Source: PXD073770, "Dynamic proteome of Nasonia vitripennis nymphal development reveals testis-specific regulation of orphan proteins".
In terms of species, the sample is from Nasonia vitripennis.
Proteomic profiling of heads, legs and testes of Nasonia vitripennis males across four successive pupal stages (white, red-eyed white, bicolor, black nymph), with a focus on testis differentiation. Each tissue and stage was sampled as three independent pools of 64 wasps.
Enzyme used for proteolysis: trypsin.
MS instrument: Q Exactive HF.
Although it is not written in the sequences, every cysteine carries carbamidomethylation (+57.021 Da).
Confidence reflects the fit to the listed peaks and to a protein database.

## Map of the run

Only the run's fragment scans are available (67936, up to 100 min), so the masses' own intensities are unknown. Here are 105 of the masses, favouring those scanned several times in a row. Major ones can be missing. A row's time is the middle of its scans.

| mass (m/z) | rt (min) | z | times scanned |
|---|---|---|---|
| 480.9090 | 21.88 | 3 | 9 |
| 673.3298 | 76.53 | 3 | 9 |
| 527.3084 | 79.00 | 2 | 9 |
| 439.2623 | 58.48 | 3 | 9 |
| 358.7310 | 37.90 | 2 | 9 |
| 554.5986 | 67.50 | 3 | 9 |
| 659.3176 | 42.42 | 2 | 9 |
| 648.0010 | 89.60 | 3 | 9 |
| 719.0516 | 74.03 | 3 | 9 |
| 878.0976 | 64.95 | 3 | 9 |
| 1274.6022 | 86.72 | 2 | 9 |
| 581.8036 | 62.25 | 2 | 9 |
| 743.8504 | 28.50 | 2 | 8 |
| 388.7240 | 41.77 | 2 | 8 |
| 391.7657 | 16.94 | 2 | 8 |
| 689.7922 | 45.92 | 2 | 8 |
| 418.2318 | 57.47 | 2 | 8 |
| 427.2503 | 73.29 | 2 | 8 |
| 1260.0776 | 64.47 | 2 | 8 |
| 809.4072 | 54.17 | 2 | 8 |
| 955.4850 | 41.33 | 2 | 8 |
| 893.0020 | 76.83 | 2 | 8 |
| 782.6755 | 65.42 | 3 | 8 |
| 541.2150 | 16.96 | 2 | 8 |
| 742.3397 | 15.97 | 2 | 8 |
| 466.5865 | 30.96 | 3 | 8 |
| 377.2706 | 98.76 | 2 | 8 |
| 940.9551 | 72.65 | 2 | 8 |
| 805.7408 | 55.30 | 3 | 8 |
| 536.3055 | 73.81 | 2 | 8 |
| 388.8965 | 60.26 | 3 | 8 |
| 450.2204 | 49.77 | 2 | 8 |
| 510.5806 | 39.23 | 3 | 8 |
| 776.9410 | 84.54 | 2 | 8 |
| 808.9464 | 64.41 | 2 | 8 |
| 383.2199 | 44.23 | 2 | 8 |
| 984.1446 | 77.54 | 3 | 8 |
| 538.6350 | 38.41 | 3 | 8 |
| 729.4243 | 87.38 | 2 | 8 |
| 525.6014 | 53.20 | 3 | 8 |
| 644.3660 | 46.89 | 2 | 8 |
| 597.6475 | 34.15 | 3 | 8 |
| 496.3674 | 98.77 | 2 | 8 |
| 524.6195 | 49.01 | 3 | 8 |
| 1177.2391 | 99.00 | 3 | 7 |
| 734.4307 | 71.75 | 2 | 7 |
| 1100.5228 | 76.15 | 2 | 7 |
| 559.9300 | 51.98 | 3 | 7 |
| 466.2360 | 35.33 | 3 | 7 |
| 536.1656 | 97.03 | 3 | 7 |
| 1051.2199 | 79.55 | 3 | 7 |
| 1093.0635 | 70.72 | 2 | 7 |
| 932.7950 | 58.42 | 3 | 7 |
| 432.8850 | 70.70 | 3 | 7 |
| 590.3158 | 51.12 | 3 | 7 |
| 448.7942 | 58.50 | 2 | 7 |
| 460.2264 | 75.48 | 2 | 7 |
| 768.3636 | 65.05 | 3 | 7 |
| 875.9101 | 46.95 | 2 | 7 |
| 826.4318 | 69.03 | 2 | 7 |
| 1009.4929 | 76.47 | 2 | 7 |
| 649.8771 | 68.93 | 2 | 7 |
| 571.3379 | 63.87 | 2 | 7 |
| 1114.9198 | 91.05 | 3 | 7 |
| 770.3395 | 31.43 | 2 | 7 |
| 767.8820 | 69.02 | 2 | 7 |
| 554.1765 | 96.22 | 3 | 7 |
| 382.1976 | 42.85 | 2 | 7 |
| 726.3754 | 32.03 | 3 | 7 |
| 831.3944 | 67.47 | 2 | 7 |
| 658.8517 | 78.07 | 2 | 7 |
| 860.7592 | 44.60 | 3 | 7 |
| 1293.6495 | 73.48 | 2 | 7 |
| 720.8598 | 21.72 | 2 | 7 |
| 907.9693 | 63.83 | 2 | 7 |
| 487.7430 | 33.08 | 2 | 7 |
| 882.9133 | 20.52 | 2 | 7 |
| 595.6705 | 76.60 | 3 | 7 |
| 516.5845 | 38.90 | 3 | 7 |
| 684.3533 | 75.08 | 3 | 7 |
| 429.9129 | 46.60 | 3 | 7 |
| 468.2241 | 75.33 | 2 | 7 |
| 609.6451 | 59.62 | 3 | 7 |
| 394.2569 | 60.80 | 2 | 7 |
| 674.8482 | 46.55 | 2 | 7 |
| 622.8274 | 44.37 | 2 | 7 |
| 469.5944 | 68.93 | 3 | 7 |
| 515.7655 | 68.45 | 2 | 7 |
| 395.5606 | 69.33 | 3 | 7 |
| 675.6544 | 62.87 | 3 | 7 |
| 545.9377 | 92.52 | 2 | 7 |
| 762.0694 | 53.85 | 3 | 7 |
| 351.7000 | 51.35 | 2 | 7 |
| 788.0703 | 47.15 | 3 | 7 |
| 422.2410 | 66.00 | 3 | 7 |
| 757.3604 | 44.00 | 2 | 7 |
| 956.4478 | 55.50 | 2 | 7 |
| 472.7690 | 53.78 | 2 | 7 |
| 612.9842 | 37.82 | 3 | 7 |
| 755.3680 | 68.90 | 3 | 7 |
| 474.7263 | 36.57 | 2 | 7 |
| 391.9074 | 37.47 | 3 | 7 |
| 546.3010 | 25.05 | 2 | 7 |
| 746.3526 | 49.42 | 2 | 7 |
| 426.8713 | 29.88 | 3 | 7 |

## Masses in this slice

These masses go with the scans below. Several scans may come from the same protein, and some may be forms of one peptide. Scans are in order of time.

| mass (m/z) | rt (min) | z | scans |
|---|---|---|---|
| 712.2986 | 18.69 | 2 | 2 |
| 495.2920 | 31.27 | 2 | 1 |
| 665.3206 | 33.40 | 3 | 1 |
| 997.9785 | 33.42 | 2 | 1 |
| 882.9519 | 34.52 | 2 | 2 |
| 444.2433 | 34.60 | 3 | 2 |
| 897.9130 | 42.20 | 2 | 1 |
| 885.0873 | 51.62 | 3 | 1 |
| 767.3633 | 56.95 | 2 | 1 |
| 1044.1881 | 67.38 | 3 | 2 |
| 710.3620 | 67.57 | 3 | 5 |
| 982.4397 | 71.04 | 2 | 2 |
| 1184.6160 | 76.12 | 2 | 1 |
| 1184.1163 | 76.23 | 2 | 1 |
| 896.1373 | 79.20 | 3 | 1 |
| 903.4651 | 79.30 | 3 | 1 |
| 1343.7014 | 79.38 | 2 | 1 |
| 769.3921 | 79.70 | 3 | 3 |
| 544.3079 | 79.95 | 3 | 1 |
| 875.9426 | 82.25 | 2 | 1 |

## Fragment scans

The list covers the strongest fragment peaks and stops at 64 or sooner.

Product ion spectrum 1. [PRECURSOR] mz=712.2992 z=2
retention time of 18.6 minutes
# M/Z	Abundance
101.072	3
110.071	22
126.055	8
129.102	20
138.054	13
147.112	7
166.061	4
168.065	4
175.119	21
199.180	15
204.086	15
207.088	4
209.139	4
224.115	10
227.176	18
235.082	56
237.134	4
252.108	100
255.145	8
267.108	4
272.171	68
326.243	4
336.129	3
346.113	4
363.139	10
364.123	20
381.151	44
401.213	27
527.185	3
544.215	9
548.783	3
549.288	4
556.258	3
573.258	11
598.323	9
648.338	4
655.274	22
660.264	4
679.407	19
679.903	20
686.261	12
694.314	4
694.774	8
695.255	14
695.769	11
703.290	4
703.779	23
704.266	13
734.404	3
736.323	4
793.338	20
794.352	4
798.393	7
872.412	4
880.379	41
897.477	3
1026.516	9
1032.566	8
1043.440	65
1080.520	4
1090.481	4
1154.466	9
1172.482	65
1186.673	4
Peptide call: NHEYSGYGDEPR, probability 0.99
Source protein: RRM domain-containing protein (A0A7M7Q878)
Explained peaks:
* 110.071 = Imm-H
* 175.119 = y1
* 224.115 = a2
* 235.082 = b2-17
* 252.108 = b2
* 255.145 = y2-17
* 267.108 = internal-HE
* 272.171 = y2
* 363.139 = b3-18
* 364.123 = b3-17
* 381.151 = b3
* 401.213 = y3
* 527.185 = b4-17
* 544.215 = b4
* 573.258 = y5
* 655.274 = y11^2
* 703.290 = precursor-18^2
* 703.779 = precursor-17^2
* 736.323 = y6
* 793.338 = y7
* 880.379 = y8
* 1043.440 = y9
* 1154.466 = y10-18
* 1172.482 = y10

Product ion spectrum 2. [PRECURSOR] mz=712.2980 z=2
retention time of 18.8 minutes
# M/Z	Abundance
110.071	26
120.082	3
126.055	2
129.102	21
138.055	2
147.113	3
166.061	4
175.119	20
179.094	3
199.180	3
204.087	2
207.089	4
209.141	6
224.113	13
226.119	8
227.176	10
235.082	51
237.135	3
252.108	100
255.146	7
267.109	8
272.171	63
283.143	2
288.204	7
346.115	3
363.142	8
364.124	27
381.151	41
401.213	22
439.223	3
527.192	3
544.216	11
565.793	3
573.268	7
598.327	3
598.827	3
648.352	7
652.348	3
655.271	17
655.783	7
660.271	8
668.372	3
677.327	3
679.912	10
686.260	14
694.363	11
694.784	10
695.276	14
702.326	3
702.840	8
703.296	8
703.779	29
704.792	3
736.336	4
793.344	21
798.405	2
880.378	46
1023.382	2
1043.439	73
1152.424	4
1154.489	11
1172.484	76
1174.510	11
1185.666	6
The same precursor as scan 1 and at about the same time. Recurring here: that scan's y2, y3, y5, y7, y8, y9, y10 and y11^2.
Peptide call: NHEYSGYGDEPR, probability 0.99
Source protein: RRM domain-containing protein (A0A7M7Q878)
Explained peaks:
* 110.071 = Imm-H
* 175.119 = y1
* 224.113 = a2
* 235.082 = b2-17
* 252.108 = b2
* 255.146 = y2-17
* 267.109 = internal-HE
* 272.171 = y2
* 363.142 = b3-18
* 364.124 = b3-17
* 381.151 = b3
* 401.213 = y3
* 527.192 = b4-17
* 544.216 = b4
* 573.268 = y5
* 655.271 = y11^2
* 703.296 = precursor-18^2
* 703.779 = precursor-17^2
* 793.344 = y7
* 880.378 = y8
* 1023.382 = b9
* 1043.439 = y9
* 1152.424 = b10
* 1172.484 = y10

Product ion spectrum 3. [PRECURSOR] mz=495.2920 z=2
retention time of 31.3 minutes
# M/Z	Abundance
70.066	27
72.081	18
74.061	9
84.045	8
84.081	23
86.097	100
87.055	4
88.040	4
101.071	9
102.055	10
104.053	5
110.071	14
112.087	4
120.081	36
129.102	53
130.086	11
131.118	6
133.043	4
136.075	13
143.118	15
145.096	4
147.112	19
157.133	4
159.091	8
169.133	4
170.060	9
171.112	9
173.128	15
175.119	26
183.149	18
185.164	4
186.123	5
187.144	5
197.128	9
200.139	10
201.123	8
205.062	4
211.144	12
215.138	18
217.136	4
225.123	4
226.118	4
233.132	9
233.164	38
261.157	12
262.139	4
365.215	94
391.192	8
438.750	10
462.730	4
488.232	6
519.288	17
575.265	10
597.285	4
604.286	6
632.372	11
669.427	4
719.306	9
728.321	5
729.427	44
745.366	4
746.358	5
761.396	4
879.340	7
Peptide call: LFPLKSER, probability 0.99
Source protein: RRM domain-containing protein (A0A7M7Q878)
Explained peaks:
* 70.066 = Imm-P
* 84.045 = Imm-E-18
* 84.081 = Imm-K-17
* 86.097 = Imm-L/I
* 102.055 = Imm-E
* 112.087 = Imm-R-17
* 120.081 = Imm-F
* 175.119 = y1
* 183.149 = internal-PL-28
* 211.144 = internal-PL
* 233.164 = a2
* 261.157 = b2
* 365.215 = y6^2
* 391.192 = y3
* 438.750 = y7^2
* 519.288 = y4
* 632.372 = y5
* 729.427 = y6

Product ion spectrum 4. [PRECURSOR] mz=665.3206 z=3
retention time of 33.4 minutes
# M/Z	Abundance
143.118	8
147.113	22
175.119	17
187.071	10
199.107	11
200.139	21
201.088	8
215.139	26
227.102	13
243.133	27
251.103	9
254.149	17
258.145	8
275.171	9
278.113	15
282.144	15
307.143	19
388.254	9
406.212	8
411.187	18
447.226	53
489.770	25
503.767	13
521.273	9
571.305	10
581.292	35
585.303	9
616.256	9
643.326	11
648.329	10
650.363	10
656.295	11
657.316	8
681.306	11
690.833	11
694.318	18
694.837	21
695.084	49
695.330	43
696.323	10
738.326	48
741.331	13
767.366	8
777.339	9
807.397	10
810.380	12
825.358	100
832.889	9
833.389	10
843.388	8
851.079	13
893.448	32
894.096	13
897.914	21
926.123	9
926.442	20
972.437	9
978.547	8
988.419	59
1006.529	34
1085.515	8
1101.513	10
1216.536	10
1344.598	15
Peptide call: AKEALHGADIYSGCCTLK, probability 0.99
Source protein: RRM domain-containing protein (A0A7M7Q878)
Explained peaks:
* 147.113 = y1
* 187.071 = internal-AD
* 200.139 = b2
* 201.088 = internal-EA
* 215.139 = internal-TL
* 251.103 = internal-YS
* 258.145 = internal-KE
* 447.226 = b9^2
* 503.767 = b10^2
* 521.273 = y4
* 585.303 = b11^2
* 648.329 = b13-18^2
* 650.363 = b6
* 657.316 = b13^2
* 681.306 = y5
* 738.326 = y6
* 741.331 = y13^2
* 825.358 = y7
* 833.389 = y15^2
* 893.448 = b9
* 897.914 = y16^2
* 988.419 = y8
* 1006.529 = b10
* 1101.513 = y9
* 1216.536 = y10
* 1344.598 = y12

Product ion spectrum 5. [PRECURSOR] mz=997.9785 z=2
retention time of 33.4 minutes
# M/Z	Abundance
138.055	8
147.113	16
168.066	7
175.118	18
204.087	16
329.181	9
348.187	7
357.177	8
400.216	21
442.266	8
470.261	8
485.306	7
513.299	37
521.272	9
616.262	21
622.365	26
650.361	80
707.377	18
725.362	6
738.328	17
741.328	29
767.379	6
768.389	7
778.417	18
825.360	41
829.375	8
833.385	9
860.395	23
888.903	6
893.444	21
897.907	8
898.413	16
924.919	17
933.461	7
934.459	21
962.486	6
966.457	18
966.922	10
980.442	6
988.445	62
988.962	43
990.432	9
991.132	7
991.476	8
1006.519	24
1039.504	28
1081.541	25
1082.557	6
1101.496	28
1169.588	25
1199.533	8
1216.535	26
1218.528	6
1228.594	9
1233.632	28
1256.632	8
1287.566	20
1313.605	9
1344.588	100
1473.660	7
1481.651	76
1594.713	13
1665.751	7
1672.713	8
Peptide call: AKEALHGADIYSGCCTLK isolated at M+1, probability 0.99
Source protein: RRM domain-containing protein (A0A7M7Q878)
Explained peaks:
* 147.113 = y1
* 329.181 = b3
* 357.177 = internal-GADI
* 400.216 = b4
* 442.266 = internal-KEAL
* 485.306 = a5
* 513.299 = b5
* 521.272 = y4
* 622.365 = a6
* 650.361 = b6
* 707.377 = b7
* 738.328 = y6
* 741.328 = y13^2
* 778.417 = b8
* 825.360 = y7
* 833.385 = y15^2
* 888.903 = y16-18^2
* 893.444 = b9
* 897.907 = y16^2
* 898.413 = y16^2 13C
* 988.962 = precursor-17^2
* 1006.519 = b10
* 1101.496 = y9
* 1169.588 = b11
* 1216.535 = y10
* 1256.632 = b12
* 1287.566 = y11
* 1344.588 = y12
* 1473.660 = b14
* 1481.651 = y13
* 1594.713 = y14
* 1665.751 = y15

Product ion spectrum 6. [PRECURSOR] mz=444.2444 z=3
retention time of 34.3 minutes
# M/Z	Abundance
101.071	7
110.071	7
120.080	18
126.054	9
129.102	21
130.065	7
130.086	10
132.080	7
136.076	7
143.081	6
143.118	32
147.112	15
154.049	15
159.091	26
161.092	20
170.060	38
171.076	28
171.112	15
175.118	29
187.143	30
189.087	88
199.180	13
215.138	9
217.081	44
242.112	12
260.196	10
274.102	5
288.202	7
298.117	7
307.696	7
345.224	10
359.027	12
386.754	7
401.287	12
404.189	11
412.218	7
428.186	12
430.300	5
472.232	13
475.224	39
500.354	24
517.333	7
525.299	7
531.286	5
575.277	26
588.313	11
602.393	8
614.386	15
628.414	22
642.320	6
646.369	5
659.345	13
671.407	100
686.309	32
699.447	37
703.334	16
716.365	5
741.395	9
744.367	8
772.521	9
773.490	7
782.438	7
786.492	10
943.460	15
Peptide call: GLTISDSTQHLR isolated at M+3, probability 0.50
Source protein: Protein bicaudal D (A0A7M7TA75), if the peptide is right
Explained peaks:
* 101.071 = Imm-Q
* 110.071 = Imm-H
* 143.118 = a2
* 171.112 = b2
* 175.118 = y1
* 288.202 = y2
* 472.232 = y8^2
* 741.395 = y6
* 943.460 = y8

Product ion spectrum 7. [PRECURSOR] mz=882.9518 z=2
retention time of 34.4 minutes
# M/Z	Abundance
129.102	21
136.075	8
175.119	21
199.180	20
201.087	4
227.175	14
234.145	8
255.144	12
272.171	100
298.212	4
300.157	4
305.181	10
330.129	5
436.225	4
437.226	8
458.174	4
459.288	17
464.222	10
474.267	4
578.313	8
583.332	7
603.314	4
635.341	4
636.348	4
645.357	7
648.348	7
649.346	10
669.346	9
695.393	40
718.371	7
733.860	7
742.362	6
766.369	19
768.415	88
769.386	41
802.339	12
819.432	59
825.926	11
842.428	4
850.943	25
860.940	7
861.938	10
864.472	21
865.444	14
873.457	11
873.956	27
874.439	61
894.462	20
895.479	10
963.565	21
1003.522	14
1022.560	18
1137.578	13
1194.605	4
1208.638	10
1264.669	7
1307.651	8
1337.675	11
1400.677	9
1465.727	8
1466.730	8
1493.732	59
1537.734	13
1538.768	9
Peptide call: NDTSGNGRPAPLLAEPR, probability 0.90
Source protein: RRM domain-containing protein (A0A7M7Q878)
Explained peaks:
* 175.119 = y1
* 255.144 = y2-17
* 272.171 = y2
* 298.212 = internal-LLA
* 768.415 = y15^2
* 802.339 = b8
* 825.926 = y16^2
* 874.439 = precursor-17^2
* 963.565 = y9
* 1465.727 = a15
* 1466.730 = a15 13C
* 1493.732 = b15

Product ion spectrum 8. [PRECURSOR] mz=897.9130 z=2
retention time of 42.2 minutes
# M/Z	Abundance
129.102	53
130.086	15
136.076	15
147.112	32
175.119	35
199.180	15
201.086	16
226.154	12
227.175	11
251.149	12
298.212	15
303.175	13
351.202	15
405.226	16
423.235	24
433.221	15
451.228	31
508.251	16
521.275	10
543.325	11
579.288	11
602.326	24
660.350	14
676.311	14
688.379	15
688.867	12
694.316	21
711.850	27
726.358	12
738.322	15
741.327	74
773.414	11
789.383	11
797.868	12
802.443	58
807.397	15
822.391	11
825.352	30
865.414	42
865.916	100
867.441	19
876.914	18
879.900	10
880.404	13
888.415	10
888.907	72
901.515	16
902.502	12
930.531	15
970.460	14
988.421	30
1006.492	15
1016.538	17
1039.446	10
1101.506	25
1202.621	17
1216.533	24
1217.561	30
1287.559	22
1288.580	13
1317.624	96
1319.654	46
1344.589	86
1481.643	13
Relative to scan 4, this peptide measures about 199.13 Da lighter. The peaks in common include that scan's y4, y6, y7, y8, y9, y10, y12 and y13^2. Shifted by that mass: scan 4's b6 to 451.228 (b4 here), b9 to 694.316 (b7 here), b10 to 807.397 (b8 here).
Peptide call: EALHGADIYSGCCTLK, probability 0.99
Source protein: RRM domain-containing protein (A0A7M7Q878)
Explained peaks:
* 129.102 = y1-18
* 130.086 = y1-17
* 136.076 = Imm-Y
* 147.112 = y1
* 201.086 = b2
* 251.149 = internal-LH
* 423.235 = a4
* 433.221 = b4-18
* 451.228 = b4
* 508.251 = b5
* 521.275 = y4
* 579.288 = b6
* 694.316 = b7
* 738.322 = y6
* 741.327 = y13^2
* 789.383 = b8-18
* 797.868 = y14^2
* 807.397 = b8
* 825.352 = y7
* 888.907 = precursor-18^2
* 970.460 = b9
* 988.421 = y8
* 1101.506 = y9
* 1216.533 = y10
* 1287.559 = y11
* 1344.589 = y12
* 1481.643 = y13

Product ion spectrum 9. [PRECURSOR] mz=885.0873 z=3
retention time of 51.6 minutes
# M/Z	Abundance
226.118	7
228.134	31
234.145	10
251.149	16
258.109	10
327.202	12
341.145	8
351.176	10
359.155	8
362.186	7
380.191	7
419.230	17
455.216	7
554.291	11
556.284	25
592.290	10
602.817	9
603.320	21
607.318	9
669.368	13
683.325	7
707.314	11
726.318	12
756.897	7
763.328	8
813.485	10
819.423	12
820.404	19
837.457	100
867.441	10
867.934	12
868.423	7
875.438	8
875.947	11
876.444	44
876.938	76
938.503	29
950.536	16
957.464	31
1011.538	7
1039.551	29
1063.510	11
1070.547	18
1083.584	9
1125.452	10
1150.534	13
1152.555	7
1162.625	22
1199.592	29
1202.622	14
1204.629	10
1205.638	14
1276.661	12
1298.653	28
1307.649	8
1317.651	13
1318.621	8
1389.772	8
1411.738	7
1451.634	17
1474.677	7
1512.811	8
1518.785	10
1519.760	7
Peptide call: LNVYKNDSESWDYTTPAIGAGSHK, probability 0.90
Source protein: RRM domain-containing protein (A0A7M7Q878)
Explained peaks:
* 228.134 = b2
* 327.202 = b3
* 362.186 = y8-17^2
* 419.230 = y9^2
* 556.284 = y6
* 669.368 = y7
* 726.318 = b12^2
* 837.457 = y9
* 938.503 = y10
* 1039.551 = y11
* 1063.510 = b9
* 1150.534 = b10
* 1202.622 = y12
* 1317.651 = y13
* 1318.621 = b11-18
* 1451.634 = b12
Likely co-fragmented peptide: HLEINPDHPVIDTLR, charge 2, m/z 884.97; its peaks: b2 251.149, b3 380.191, b5 607.318, y7 813.485, y8 950.536, y10 1162.625, y11 1276.661, y13 1518.785

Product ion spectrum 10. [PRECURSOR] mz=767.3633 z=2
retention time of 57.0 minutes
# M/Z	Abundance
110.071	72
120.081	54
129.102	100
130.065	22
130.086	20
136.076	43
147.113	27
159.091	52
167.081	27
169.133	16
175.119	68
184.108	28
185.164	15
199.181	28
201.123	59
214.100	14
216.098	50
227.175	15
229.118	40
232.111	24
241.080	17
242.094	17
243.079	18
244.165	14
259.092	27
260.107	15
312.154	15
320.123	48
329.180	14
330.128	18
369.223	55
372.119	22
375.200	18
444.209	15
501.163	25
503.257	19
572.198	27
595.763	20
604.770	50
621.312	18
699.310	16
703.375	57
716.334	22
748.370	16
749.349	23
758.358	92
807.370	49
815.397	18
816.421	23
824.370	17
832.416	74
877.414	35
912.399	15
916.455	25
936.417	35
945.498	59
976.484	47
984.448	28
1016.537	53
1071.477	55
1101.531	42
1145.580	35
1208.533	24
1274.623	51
Peptide call: QMEEALESLQAER, probability 0.99
Source protein: Protein bicaudal D (A0A7M7TA75)
Explained peaks:
* 175.119 = y1
* 232.111 = a2
* 242.094 = b2-18
* 243.079 = b2-17
* 260.107 = b2
* 329.180 = internal-SLQ
* 330.128 = internal-EEA
* 372.119 = b3-17
* 375.200 = y3
* 501.163 = b4-17
* 503.257 = y4
* 572.198 = b5-17
* 703.375 = y6
* 758.358 = precursor-18^2
* 815.397 = y7-17
* 832.416 = y7
* 945.498 = y8
* 1016.537 = y9
* 1145.580 = y10
* 1274.623 = y11

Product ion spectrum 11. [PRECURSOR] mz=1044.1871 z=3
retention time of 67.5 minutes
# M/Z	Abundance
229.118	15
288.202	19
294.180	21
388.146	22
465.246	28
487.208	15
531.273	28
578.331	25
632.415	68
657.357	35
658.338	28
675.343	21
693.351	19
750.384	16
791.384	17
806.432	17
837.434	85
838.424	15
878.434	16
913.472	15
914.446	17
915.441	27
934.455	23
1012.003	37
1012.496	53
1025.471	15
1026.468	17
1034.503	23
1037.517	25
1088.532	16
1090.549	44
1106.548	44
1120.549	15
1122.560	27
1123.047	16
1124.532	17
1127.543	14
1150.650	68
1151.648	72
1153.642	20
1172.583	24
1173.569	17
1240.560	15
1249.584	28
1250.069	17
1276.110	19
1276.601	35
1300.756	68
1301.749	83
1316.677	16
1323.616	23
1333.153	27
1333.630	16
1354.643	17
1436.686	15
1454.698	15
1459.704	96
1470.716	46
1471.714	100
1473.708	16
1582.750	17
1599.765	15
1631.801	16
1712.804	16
Peptide call: no reliable match

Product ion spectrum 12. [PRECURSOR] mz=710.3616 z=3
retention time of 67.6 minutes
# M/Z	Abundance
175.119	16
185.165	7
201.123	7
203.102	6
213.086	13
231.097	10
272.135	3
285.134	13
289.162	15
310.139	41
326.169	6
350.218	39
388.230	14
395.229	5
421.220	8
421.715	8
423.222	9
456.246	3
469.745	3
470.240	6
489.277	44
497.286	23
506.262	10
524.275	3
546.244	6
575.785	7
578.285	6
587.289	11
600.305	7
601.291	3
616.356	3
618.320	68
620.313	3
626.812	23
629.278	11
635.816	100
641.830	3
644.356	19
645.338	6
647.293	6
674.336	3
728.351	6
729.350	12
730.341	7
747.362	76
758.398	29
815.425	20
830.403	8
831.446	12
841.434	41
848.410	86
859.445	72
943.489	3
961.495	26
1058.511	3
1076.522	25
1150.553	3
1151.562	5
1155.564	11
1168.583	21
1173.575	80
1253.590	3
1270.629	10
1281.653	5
Peptide call: IVHFFNTPPDLTEETVNR, probability 0.99
Source protein: RRM domain-containing protein (A0A7M7Q878)
Explained peaks:
* 175.119 = y1
* 185.165 = a2
* 201.123 = internal-TV
* 203.102 = internal-TE-28
* 213.086 = internal-PD
* 231.097 = internal-TE
* 272.135 = y2-17
* 285.134 = internal-HF
* 289.162 = y2
* 310.139 = internal-PPD
* 326.169 = internal-PDL
* 350.218 = b3
* 388.230 = y3
* 421.220 = b7-18^2
* 421.715 = b7-17^2
* 423.222 = internal-PPDL
* 469.745 = b8-18^2
* 470.240 = b8-17^2
* 489.277 = y4
* 497.286 = b4
* 524.275 = internal-PPDLT
* 546.244 = internal-HFFN
* 575.785 = b10-18^2
* 578.285 = y10-18^2
* 587.289 = y10^2
* 600.305 = y5-18
* 601.291 = y5-17
* 616.356 = a5
* 618.320 = y5
* 626.812 = y11-18^2
* 635.816 = y11^2
* 644.356 = b5
* 729.350 = y6-18
* 730.341 = y6-17
* 747.362 = y6
* 758.398 = b6
* 830.403 = y7-18
* 831.446 = a7
* 841.434 = b7-18
* 848.410 = y7
* 859.445 = b7
* 943.489 = y8-18
* 961.495 = y8
* 1058.511 = y9-18
* 1076.522 = y9
* 1155.564 = y10-18
* 1168.583 = b10
* 1173.575 = y10
* 1253.590 = y11-17
* 1270.629 = y11
* 1281.653 = b11

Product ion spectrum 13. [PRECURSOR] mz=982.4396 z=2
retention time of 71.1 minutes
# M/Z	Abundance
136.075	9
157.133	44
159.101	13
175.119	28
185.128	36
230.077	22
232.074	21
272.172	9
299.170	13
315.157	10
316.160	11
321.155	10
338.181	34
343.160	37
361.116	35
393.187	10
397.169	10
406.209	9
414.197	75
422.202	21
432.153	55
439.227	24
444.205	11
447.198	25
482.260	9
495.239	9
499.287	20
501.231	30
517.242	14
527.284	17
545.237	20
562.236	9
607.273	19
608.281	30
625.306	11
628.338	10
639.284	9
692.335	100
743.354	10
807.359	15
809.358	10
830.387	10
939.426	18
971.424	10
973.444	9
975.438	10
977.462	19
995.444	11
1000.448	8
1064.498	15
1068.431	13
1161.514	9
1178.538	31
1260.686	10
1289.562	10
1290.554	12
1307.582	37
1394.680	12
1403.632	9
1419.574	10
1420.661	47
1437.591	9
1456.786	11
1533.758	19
Peptide call: unassigned
A peptide near this m/z would explain some peaks: CAEAILENSGLDPEQYR, charge 2, m/z 982.95; its peaks: y1 175.119, b2 232.074, y2 338.181, b3 361.116, b4 432.153, b5 545.237, y5 692.335, y6 807.359, y8 977.462, y9 1064.498, y10 1178.538, y11 1307.582, y12 1420.661, y13 1533.758

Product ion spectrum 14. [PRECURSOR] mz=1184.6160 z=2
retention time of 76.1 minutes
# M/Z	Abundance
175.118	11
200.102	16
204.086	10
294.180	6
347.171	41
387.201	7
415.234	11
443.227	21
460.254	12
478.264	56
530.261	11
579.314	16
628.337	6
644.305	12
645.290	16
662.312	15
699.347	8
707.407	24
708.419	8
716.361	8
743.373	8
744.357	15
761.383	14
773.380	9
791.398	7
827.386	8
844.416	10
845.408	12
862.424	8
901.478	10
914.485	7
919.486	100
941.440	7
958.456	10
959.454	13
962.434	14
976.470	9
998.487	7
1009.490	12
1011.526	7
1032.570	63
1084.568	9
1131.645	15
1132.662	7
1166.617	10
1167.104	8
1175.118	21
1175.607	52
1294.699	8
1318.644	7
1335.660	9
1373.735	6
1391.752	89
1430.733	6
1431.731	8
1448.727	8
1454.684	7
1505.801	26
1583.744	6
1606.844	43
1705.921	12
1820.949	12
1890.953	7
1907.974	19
Peptide call: QAFLSDVTNPYVLPDKTPSFK isolated at M+1, probability 0.99
Source protein: RRM domain-containing protein (A0A7M7Q878)
Explained peaks:
* 200.102 = b2
* 294.180 = y2
* 347.171 = b3
* 443.227 = b4-17
* 460.254 = b4
* 478.264 = y4
* 530.261 = b5-17
* 579.314 = y5
* 644.305 = b6-18
* 645.290 = b6-17
* 662.312 = b6
* 707.407 = y6
* 743.373 = b7-18
* 744.357 = b7-17
* 761.383 = b7
* 844.416 = b8-18
* 845.408 = b8-17
* 862.424 = b8
* 901.478 = y8-18
* 919.486 = y8
* 958.456 = b9-18
* 959.454 = b9-18 13C
* 976.470 = b9
* 1032.570 = y9
* 1084.568 = y19^2
* 1131.645 = y10
* 1175.607 = precursor-17^2
* 1294.699 = y11
* 1335.660 = b12
* 1373.735 = y12-18
* 1391.752 = y12
* 1430.733 = b13-18
* 1431.731 = b13-18 13C
* 1448.727 = b13
* 1505.801 = y13
* 1606.844 = y14
* 1705.921 = y15
* 1820.949 = y16
* 1890.953 = y17-17
* 1907.974 = y17

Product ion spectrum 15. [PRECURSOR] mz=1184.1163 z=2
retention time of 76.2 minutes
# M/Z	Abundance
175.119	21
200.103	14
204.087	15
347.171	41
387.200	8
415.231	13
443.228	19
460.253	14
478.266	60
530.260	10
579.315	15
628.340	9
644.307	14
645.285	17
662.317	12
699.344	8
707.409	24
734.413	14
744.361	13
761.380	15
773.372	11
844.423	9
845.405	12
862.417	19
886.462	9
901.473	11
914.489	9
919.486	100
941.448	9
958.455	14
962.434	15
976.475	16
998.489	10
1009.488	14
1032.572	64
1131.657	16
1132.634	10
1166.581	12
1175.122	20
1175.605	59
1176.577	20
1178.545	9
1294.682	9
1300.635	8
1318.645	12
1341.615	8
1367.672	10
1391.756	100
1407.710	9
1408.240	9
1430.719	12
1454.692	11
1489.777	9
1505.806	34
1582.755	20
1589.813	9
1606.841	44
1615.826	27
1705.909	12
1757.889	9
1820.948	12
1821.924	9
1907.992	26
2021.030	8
Peptide call: QAFLSDVTNPYVLPDKTPSFK, probability 0.99
Source protein: RRM domain-containing protein (A0A7M7Q878)
Explained peaks:
* 200.103 = b2
* 347.171 = b3
* 443.228 = b4-17
* 460.253 = b4
* 478.266 = y4
* 530.260 = b5-17
* 579.315 = y5
* 644.307 = b6-18
* 645.285 = b6-17
* 662.317 = b6
* 707.409 = y6
* 744.361 = b7-17
* 761.380 = b7
* 844.423 = b8-18
* 845.405 = b8-17
* 862.417 = b8
* 886.462 = b16-17^2
* 901.473 = y8-18
* 919.486 = y8
* 958.455 = b9-18
* 976.475 = b9
* 1032.572 = y9
* 1131.657 = y10
* 1175.122 = precursor-18^2
* 1175.605 = precursor-17^2
* 1294.682 = y11
* 1318.645 = b12-17
* 1391.756 = y12
* 1430.719 = b13-18
* 1505.806 = y13
* 1589.813 = y14-17
* 1606.841 = y14
* 1705.909 = y15
* 1820.948 = y16
* 1907.992 = y17
* 2021.030 = y18

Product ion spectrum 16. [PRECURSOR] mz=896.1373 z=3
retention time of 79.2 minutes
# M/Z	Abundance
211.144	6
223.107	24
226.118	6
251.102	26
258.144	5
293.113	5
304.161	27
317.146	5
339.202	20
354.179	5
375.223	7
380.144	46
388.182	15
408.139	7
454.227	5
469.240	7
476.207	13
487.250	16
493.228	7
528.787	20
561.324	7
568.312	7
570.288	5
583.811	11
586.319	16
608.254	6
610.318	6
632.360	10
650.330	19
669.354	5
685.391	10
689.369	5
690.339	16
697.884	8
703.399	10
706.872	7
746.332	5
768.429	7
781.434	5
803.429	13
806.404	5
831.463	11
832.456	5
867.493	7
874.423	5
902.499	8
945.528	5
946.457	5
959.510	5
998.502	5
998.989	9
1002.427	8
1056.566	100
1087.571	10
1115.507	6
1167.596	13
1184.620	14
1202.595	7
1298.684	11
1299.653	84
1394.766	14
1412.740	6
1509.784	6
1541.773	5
Peptide call: TSQAVVVSLYEDPIQPQQAASVVEK, probability 0.99
Source protein: Profilin (100114163, A0A7M7G7T1)
Explained peaks:
* 211.144 = internal-PI
* 226.118 = internal-QP
* 258.144 = y2-18
* 293.113 = internal-YE
* 317.146 = b3
* 339.202 = internal-PIQ
* 354.179 = internal-QPQ
* 375.223 = y3
* 388.182 = b4
* 408.139 = internal-YED
* 454.227 = internal-DPIQ
* 469.240 = b5-18
* 487.250 = b5
* 493.228 = internal-SLYE
* 528.787 = y10^2
* 561.324 = y5
* 568.312 = b6-18
* 583.811 = y11-18^2
* 586.319 = b6
* 632.360 = y6
* 685.391 = b7
* 689.369 = y13-17^2
* 697.884 = y13^2
* 703.399 = y7
* 831.463 = y8
* 867.493 = b9-18
* 959.510 = y9
* 1056.566 = y10
* 1167.596 = y11-17
* 1184.620 = y11
* 1394.766 = y13
* 1509.784 = y14

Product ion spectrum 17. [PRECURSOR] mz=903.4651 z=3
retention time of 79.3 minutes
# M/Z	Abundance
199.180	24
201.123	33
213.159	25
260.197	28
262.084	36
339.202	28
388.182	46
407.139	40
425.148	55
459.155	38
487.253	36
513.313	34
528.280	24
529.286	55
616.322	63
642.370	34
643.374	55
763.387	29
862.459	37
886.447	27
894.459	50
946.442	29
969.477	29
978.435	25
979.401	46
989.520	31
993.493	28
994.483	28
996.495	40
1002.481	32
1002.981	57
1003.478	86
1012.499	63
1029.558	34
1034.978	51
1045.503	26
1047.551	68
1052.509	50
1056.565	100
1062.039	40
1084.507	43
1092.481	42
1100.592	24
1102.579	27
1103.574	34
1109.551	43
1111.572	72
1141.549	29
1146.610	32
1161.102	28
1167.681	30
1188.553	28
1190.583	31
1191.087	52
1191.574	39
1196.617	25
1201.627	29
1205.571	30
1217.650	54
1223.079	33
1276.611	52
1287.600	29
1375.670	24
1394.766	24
Peptide call: TSQAVVVSLYEDPIQPQQAASVVEK with a sodium ion in place of a proton (+21.982 Da); the site is not settled, probability 0.40
Source protein: Profilin (100114163, A0A7M7G7T1), if the peptide is right
Explained peaks:
* 339.202 = internal-PIQ
* 388.182 = b4
* 487.253 = b5
* 1003.478 = y18-18^2
* 1012.499 = y18^2
* 1056.565 = y10
* 1062.039 = y19^2
* 1102.579 = y20-18^2
* 1111.572 = y20^2
* 1161.102 = y21^2
* 1196.617 = y22^2
* 1394.766 = y13

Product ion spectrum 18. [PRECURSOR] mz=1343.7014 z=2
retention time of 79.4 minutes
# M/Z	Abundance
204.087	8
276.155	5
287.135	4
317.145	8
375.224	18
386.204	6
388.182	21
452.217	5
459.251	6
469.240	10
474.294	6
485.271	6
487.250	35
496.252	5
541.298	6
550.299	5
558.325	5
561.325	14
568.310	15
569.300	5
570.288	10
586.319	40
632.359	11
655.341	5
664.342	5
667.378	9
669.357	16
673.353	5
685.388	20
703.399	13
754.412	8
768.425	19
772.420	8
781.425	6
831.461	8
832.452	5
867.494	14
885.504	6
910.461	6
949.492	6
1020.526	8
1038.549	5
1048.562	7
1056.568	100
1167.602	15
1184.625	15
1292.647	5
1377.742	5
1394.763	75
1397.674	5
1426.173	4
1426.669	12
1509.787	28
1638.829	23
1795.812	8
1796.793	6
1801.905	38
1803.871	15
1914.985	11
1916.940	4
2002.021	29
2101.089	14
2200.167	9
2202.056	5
Same neutral mass as scan 16, at another charge and at about the same time. The peaks in common include scan 16's y5, y6, y7, y8, y10, y11, y13 and y14.
Peptide call: TSQAVVVSLYEDPIQPQQAASVVEK, probability 0.99
Source protein: Profilin (100114163, A0A7M7G7T1)
Explained peaks:
* 276.155 = y2
* 287.135 = internal-SQA
* 317.145 = b3
* 375.224 = y3
* 386.204 = internal-SQAV
* 388.182 = b4
* 469.240 = b5-18
* 474.294 = y4
* 487.250 = b5
* 496.252 = internal-PQQAA
* 558.325 = a6
* 561.325 = y5
* 568.310 = b6-18
* 586.319 = b6
* 632.359 = y6
* 667.378 = b7-18
* 685.388 = b7
* 703.399 = y7
* 754.412 = b8-18
* 772.420 = b8
* 831.461 = y8
* 867.494 = b9-18
* 885.504 = b9
* 1038.549 = y10-18
* 1048.562 = b10
* 1056.568 = y10
* 1167.602 = y11-17
* 1184.625 = y11
* 1292.647 = b12
* 1377.742 = y13-17
* 1394.763 = y13
* 1509.787 = y14
* 1638.829 = y15
* 1801.905 = y16
* 1914.985 = y17
* 2002.021 = y18
* 2101.089 = y19
* 2200.167 = y20

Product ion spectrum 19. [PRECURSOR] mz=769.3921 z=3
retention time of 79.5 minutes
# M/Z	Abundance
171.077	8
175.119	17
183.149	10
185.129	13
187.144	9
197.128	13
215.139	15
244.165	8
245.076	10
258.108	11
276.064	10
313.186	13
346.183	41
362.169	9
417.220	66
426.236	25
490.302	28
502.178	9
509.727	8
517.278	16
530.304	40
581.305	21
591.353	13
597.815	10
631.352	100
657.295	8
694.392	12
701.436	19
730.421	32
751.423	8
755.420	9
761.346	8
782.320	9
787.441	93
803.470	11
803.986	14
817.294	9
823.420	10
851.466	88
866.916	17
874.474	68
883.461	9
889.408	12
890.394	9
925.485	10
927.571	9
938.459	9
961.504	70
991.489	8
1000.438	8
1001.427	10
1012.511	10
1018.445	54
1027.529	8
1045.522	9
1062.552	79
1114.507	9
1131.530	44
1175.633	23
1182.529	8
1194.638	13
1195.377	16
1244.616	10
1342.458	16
Peptide call: LAQGFDEQELLTSSGVTLAGNR, probability 0.99
Source protein: Profilin (100114163, A0A7M7G7T1)
Explained peaks:
* 175.119 = y1
* 185.129 = b2
* 187.144 = internal-LT-28
* 197.128 = internal-LT-18
* 215.139 = internal-LT
* 245.076 = internal-DE
* 258.108 = internal-EQ
* 313.186 = b3
* 346.183 = y3
* 417.220 = y4
* 502.178 = internal-DEQE
* 517.278 = b5
* 530.304 = y5
* 631.352 = y6
* 730.421 = y7
* 761.346 = b7
* 787.441 = y8
* 874.474 = y9
* 889.408 = b8
* 961.504 = y10
* 1000.438 = b9-18
* 1001.427 = b9-17
* 1018.445 = b9
* 1045.522 = y11-17
* 1062.552 = y11
* 1114.507 = b10-17
* 1131.530 = b10
* 1175.633 = y12
* 1244.616 = b11
Likely co-fragmented peptide: KVFVGGLPPDIDEDEITASFR, charge 3, m/z 769.06; its peaks: y5 581.305, y6 694.392, b7 701.436, y8 938.459, y10 1182.529

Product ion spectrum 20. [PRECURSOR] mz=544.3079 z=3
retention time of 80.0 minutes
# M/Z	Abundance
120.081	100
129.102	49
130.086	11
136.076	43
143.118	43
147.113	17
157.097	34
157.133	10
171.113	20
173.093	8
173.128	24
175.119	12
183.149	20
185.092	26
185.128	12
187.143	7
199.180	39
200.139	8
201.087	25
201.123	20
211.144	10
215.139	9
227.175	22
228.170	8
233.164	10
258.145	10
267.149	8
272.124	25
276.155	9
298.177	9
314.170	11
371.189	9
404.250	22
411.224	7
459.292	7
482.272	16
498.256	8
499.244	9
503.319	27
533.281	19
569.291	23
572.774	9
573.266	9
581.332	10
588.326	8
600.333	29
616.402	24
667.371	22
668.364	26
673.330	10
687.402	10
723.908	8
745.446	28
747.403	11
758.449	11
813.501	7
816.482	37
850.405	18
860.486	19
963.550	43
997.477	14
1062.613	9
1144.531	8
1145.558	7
Peptide call: SPIAEAVFAEIVKEK, probability 0.99
Source protein: Low molecular weight phosphotyrosine protein phosphatase (100122750, A0A7M7J1A7)
Explained peaks:
* 120.081 = Imm-F
* 129.102 = y1-18
* 130.086 = y1-17
* 143.118 = internal-AV-28
* 147.113 = y1
* 157.097 = a2
* 157.133 = internal-IA-28
* 171.113 = internal-AV
* 173.093 = internal-AE-28
* 183.149 = internal-PI-28
* 185.092 = b2
* 185.128 = internal-IA
* 201.087 = internal-AE
* 211.144 = internal-PI
* 228.170 = internal-VK
* 258.145 = y2-18
* 272.124 = internal-AEA
* 276.155 = y2
* 298.177 = b3
* 314.170 = internal-IAE
* 371.189 = internal-AEAV
* 404.250 = y3
* 411.224 = internal-PIAE
* 498.256 = b5
* 503.319 = y4
* 569.291 = b6
* 581.332 = internal-PIAEAV
* 616.402 = y5
* 667.371 = y12^2
* 668.364 = b7
* 723.908 = y13^2
* 745.446 = y6
* 816.482 = y7
* 963.550 = y8
* 1062.613 = y9

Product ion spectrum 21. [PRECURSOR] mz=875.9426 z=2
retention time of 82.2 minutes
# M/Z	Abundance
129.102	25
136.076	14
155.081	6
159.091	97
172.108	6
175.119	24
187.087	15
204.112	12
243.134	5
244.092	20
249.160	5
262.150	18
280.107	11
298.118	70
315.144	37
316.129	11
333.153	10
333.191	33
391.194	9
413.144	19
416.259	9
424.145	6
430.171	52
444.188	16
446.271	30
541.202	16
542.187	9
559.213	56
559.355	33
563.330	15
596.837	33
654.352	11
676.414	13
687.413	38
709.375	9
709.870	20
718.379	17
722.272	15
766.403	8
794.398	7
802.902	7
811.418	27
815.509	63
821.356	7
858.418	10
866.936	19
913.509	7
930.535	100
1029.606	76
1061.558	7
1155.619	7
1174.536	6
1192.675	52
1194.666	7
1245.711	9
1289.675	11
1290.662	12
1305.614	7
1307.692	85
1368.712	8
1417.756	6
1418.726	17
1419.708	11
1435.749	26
Peptide call: (+42.01)-SWQDYVDKQLLASR, probability 0.99
Source protein: Profilin (100114163, A0A7M7G7T1)
Explained peaks:
* 136.076 = Imm-Y
* 159.091 = Imm-W
* 175.119 = y1
* 244.092 = internal-QD
* 262.150 = y2
* 298.118 = b2-18
* 315.144 = internal-WQ
* 316.129 = b2
* 333.191 = y3
* 430.171 = internal-WQD
* 444.188 = b3
* 446.271 = y4
* 541.202 = b4-18
* 542.187 = b4-17
* 559.213 = b4
* 559.355 = y5
* 596.837 = y10^2
* 654.352 = y11^2
* 687.413 = y6
* 709.375 = y12-18^2
* 709.870 = y12-17^2
* 718.379 = y12^2
* 722.272 = b5
* 802.902 = y13-17^2
* 811.418 = y13^2
* 815.509 = y7
* 866.936 = precursor-18^2
* 913.509 = y8-17
* 930.535 = y8
* 1029.606 = y9
* 1192.675 = y10
* 1289.675 = y11-18
* 1290.662 = y11-17
* 1305.614 = b10
* 1307.692 = y11
* 1418.726 = y12-17
* 1435.749 = y12

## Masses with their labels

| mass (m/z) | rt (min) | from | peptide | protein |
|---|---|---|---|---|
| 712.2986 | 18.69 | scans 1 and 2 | NHEYSGYGDEPR | RRM domain-containing protein (A0A7M7Q878) |
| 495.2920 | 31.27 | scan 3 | LFPLKSER | RRM domain-containing protein (A0A7M7Q878) |
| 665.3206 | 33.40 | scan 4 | AKEALHGADIYSGCCTLK | RRM domain-containing protein (A0A7M7Q878) |
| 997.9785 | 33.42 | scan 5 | AKEALHGADIYSGCCTLK isolated at M+1 | RRM domain-containing protein (A0A7M7Q878) |
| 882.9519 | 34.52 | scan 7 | NDTSGNGRPAPLLAEPR | RRM domain-containing protein (A0A7M7Q878) |
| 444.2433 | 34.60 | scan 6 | GLTISDSTQHLR isolated at M+3 (uncertain) | Protein bicaudal D (A0A7M7TA75), if the peptide is right |
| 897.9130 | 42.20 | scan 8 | EALHGADIYSGCCTLK | RRM domain-containing protein (A0A7M7Q878) |
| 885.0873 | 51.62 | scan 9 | LNVYKNDSESWDYTTPAIGAGSHK | RRM domain-containing protein (A0A7M7Q878) |
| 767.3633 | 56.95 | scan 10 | QMEEALESLQAER | Protein bicaudal D (A0A7M7TA75) |
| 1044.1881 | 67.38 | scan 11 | unknown | - |
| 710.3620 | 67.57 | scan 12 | IVHFFNTPPDLTEETVNR | RRM domain-containing protein (A0A7M7Q878) |
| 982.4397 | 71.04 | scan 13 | unknown | - |
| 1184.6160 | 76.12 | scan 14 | QAFLSDVTNPYVLPDKTPSFK isolated at M+1 | RRM domain-containing protein (A0A7M7Q878) |
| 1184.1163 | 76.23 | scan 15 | QAFLSDVTNPYVLPDKTPSFK | RRM domain-containing protein (A0A7M7Q878) |
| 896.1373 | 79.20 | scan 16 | TSQAVVVSLYEDPIQPQQAASVVEK | Profilin (A0A7M7G7T1) |
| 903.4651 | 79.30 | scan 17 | TSQAVVVSLYEDPIQPQQAASVVEK with a sodium ion in place of a proton (+21.982 Da); the site is not settled (only a guess) | Profilin (A0A7M7G7T1), if the peptide is right |
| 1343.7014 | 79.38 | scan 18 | TSQAVVVSLYEDPIQPQQAASVVEK | Profilin (A0A7M7G7T1) |
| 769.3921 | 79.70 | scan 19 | LAQGFDEQELLTSSGVTLAGNR | Profilin (A0A7M7G7T1) |
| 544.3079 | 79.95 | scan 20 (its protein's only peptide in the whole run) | SPIAEAVFAEIVKEK | Low molecular weight phosphotyrosine protein phosphatase (A0A7M7J1A7) (rests on one peptide) |
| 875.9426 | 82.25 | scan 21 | (+42.01)-SWQDYVDKQLLASR | Profilin (A0A7M7G7T1) |

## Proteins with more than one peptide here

- Scans 1, 2, 3, 4, 5, 7, 8, 9, 12, 14 and 15: 8 peptides of RRM domain-containing protein (A0A7M7Q878). These scans cover residues 22-33, 98-115, 124-164, 328-348, 375-392 and 407-414 of its 495 residues.
- Scans 16, 18, 19 and 21: 3 peptides of Profilin (100114163, A0A7M7G7T1). These scans cover residues 2-15, 46-67 and 92-116 of its 126 residues. Scan 17 may belong here too.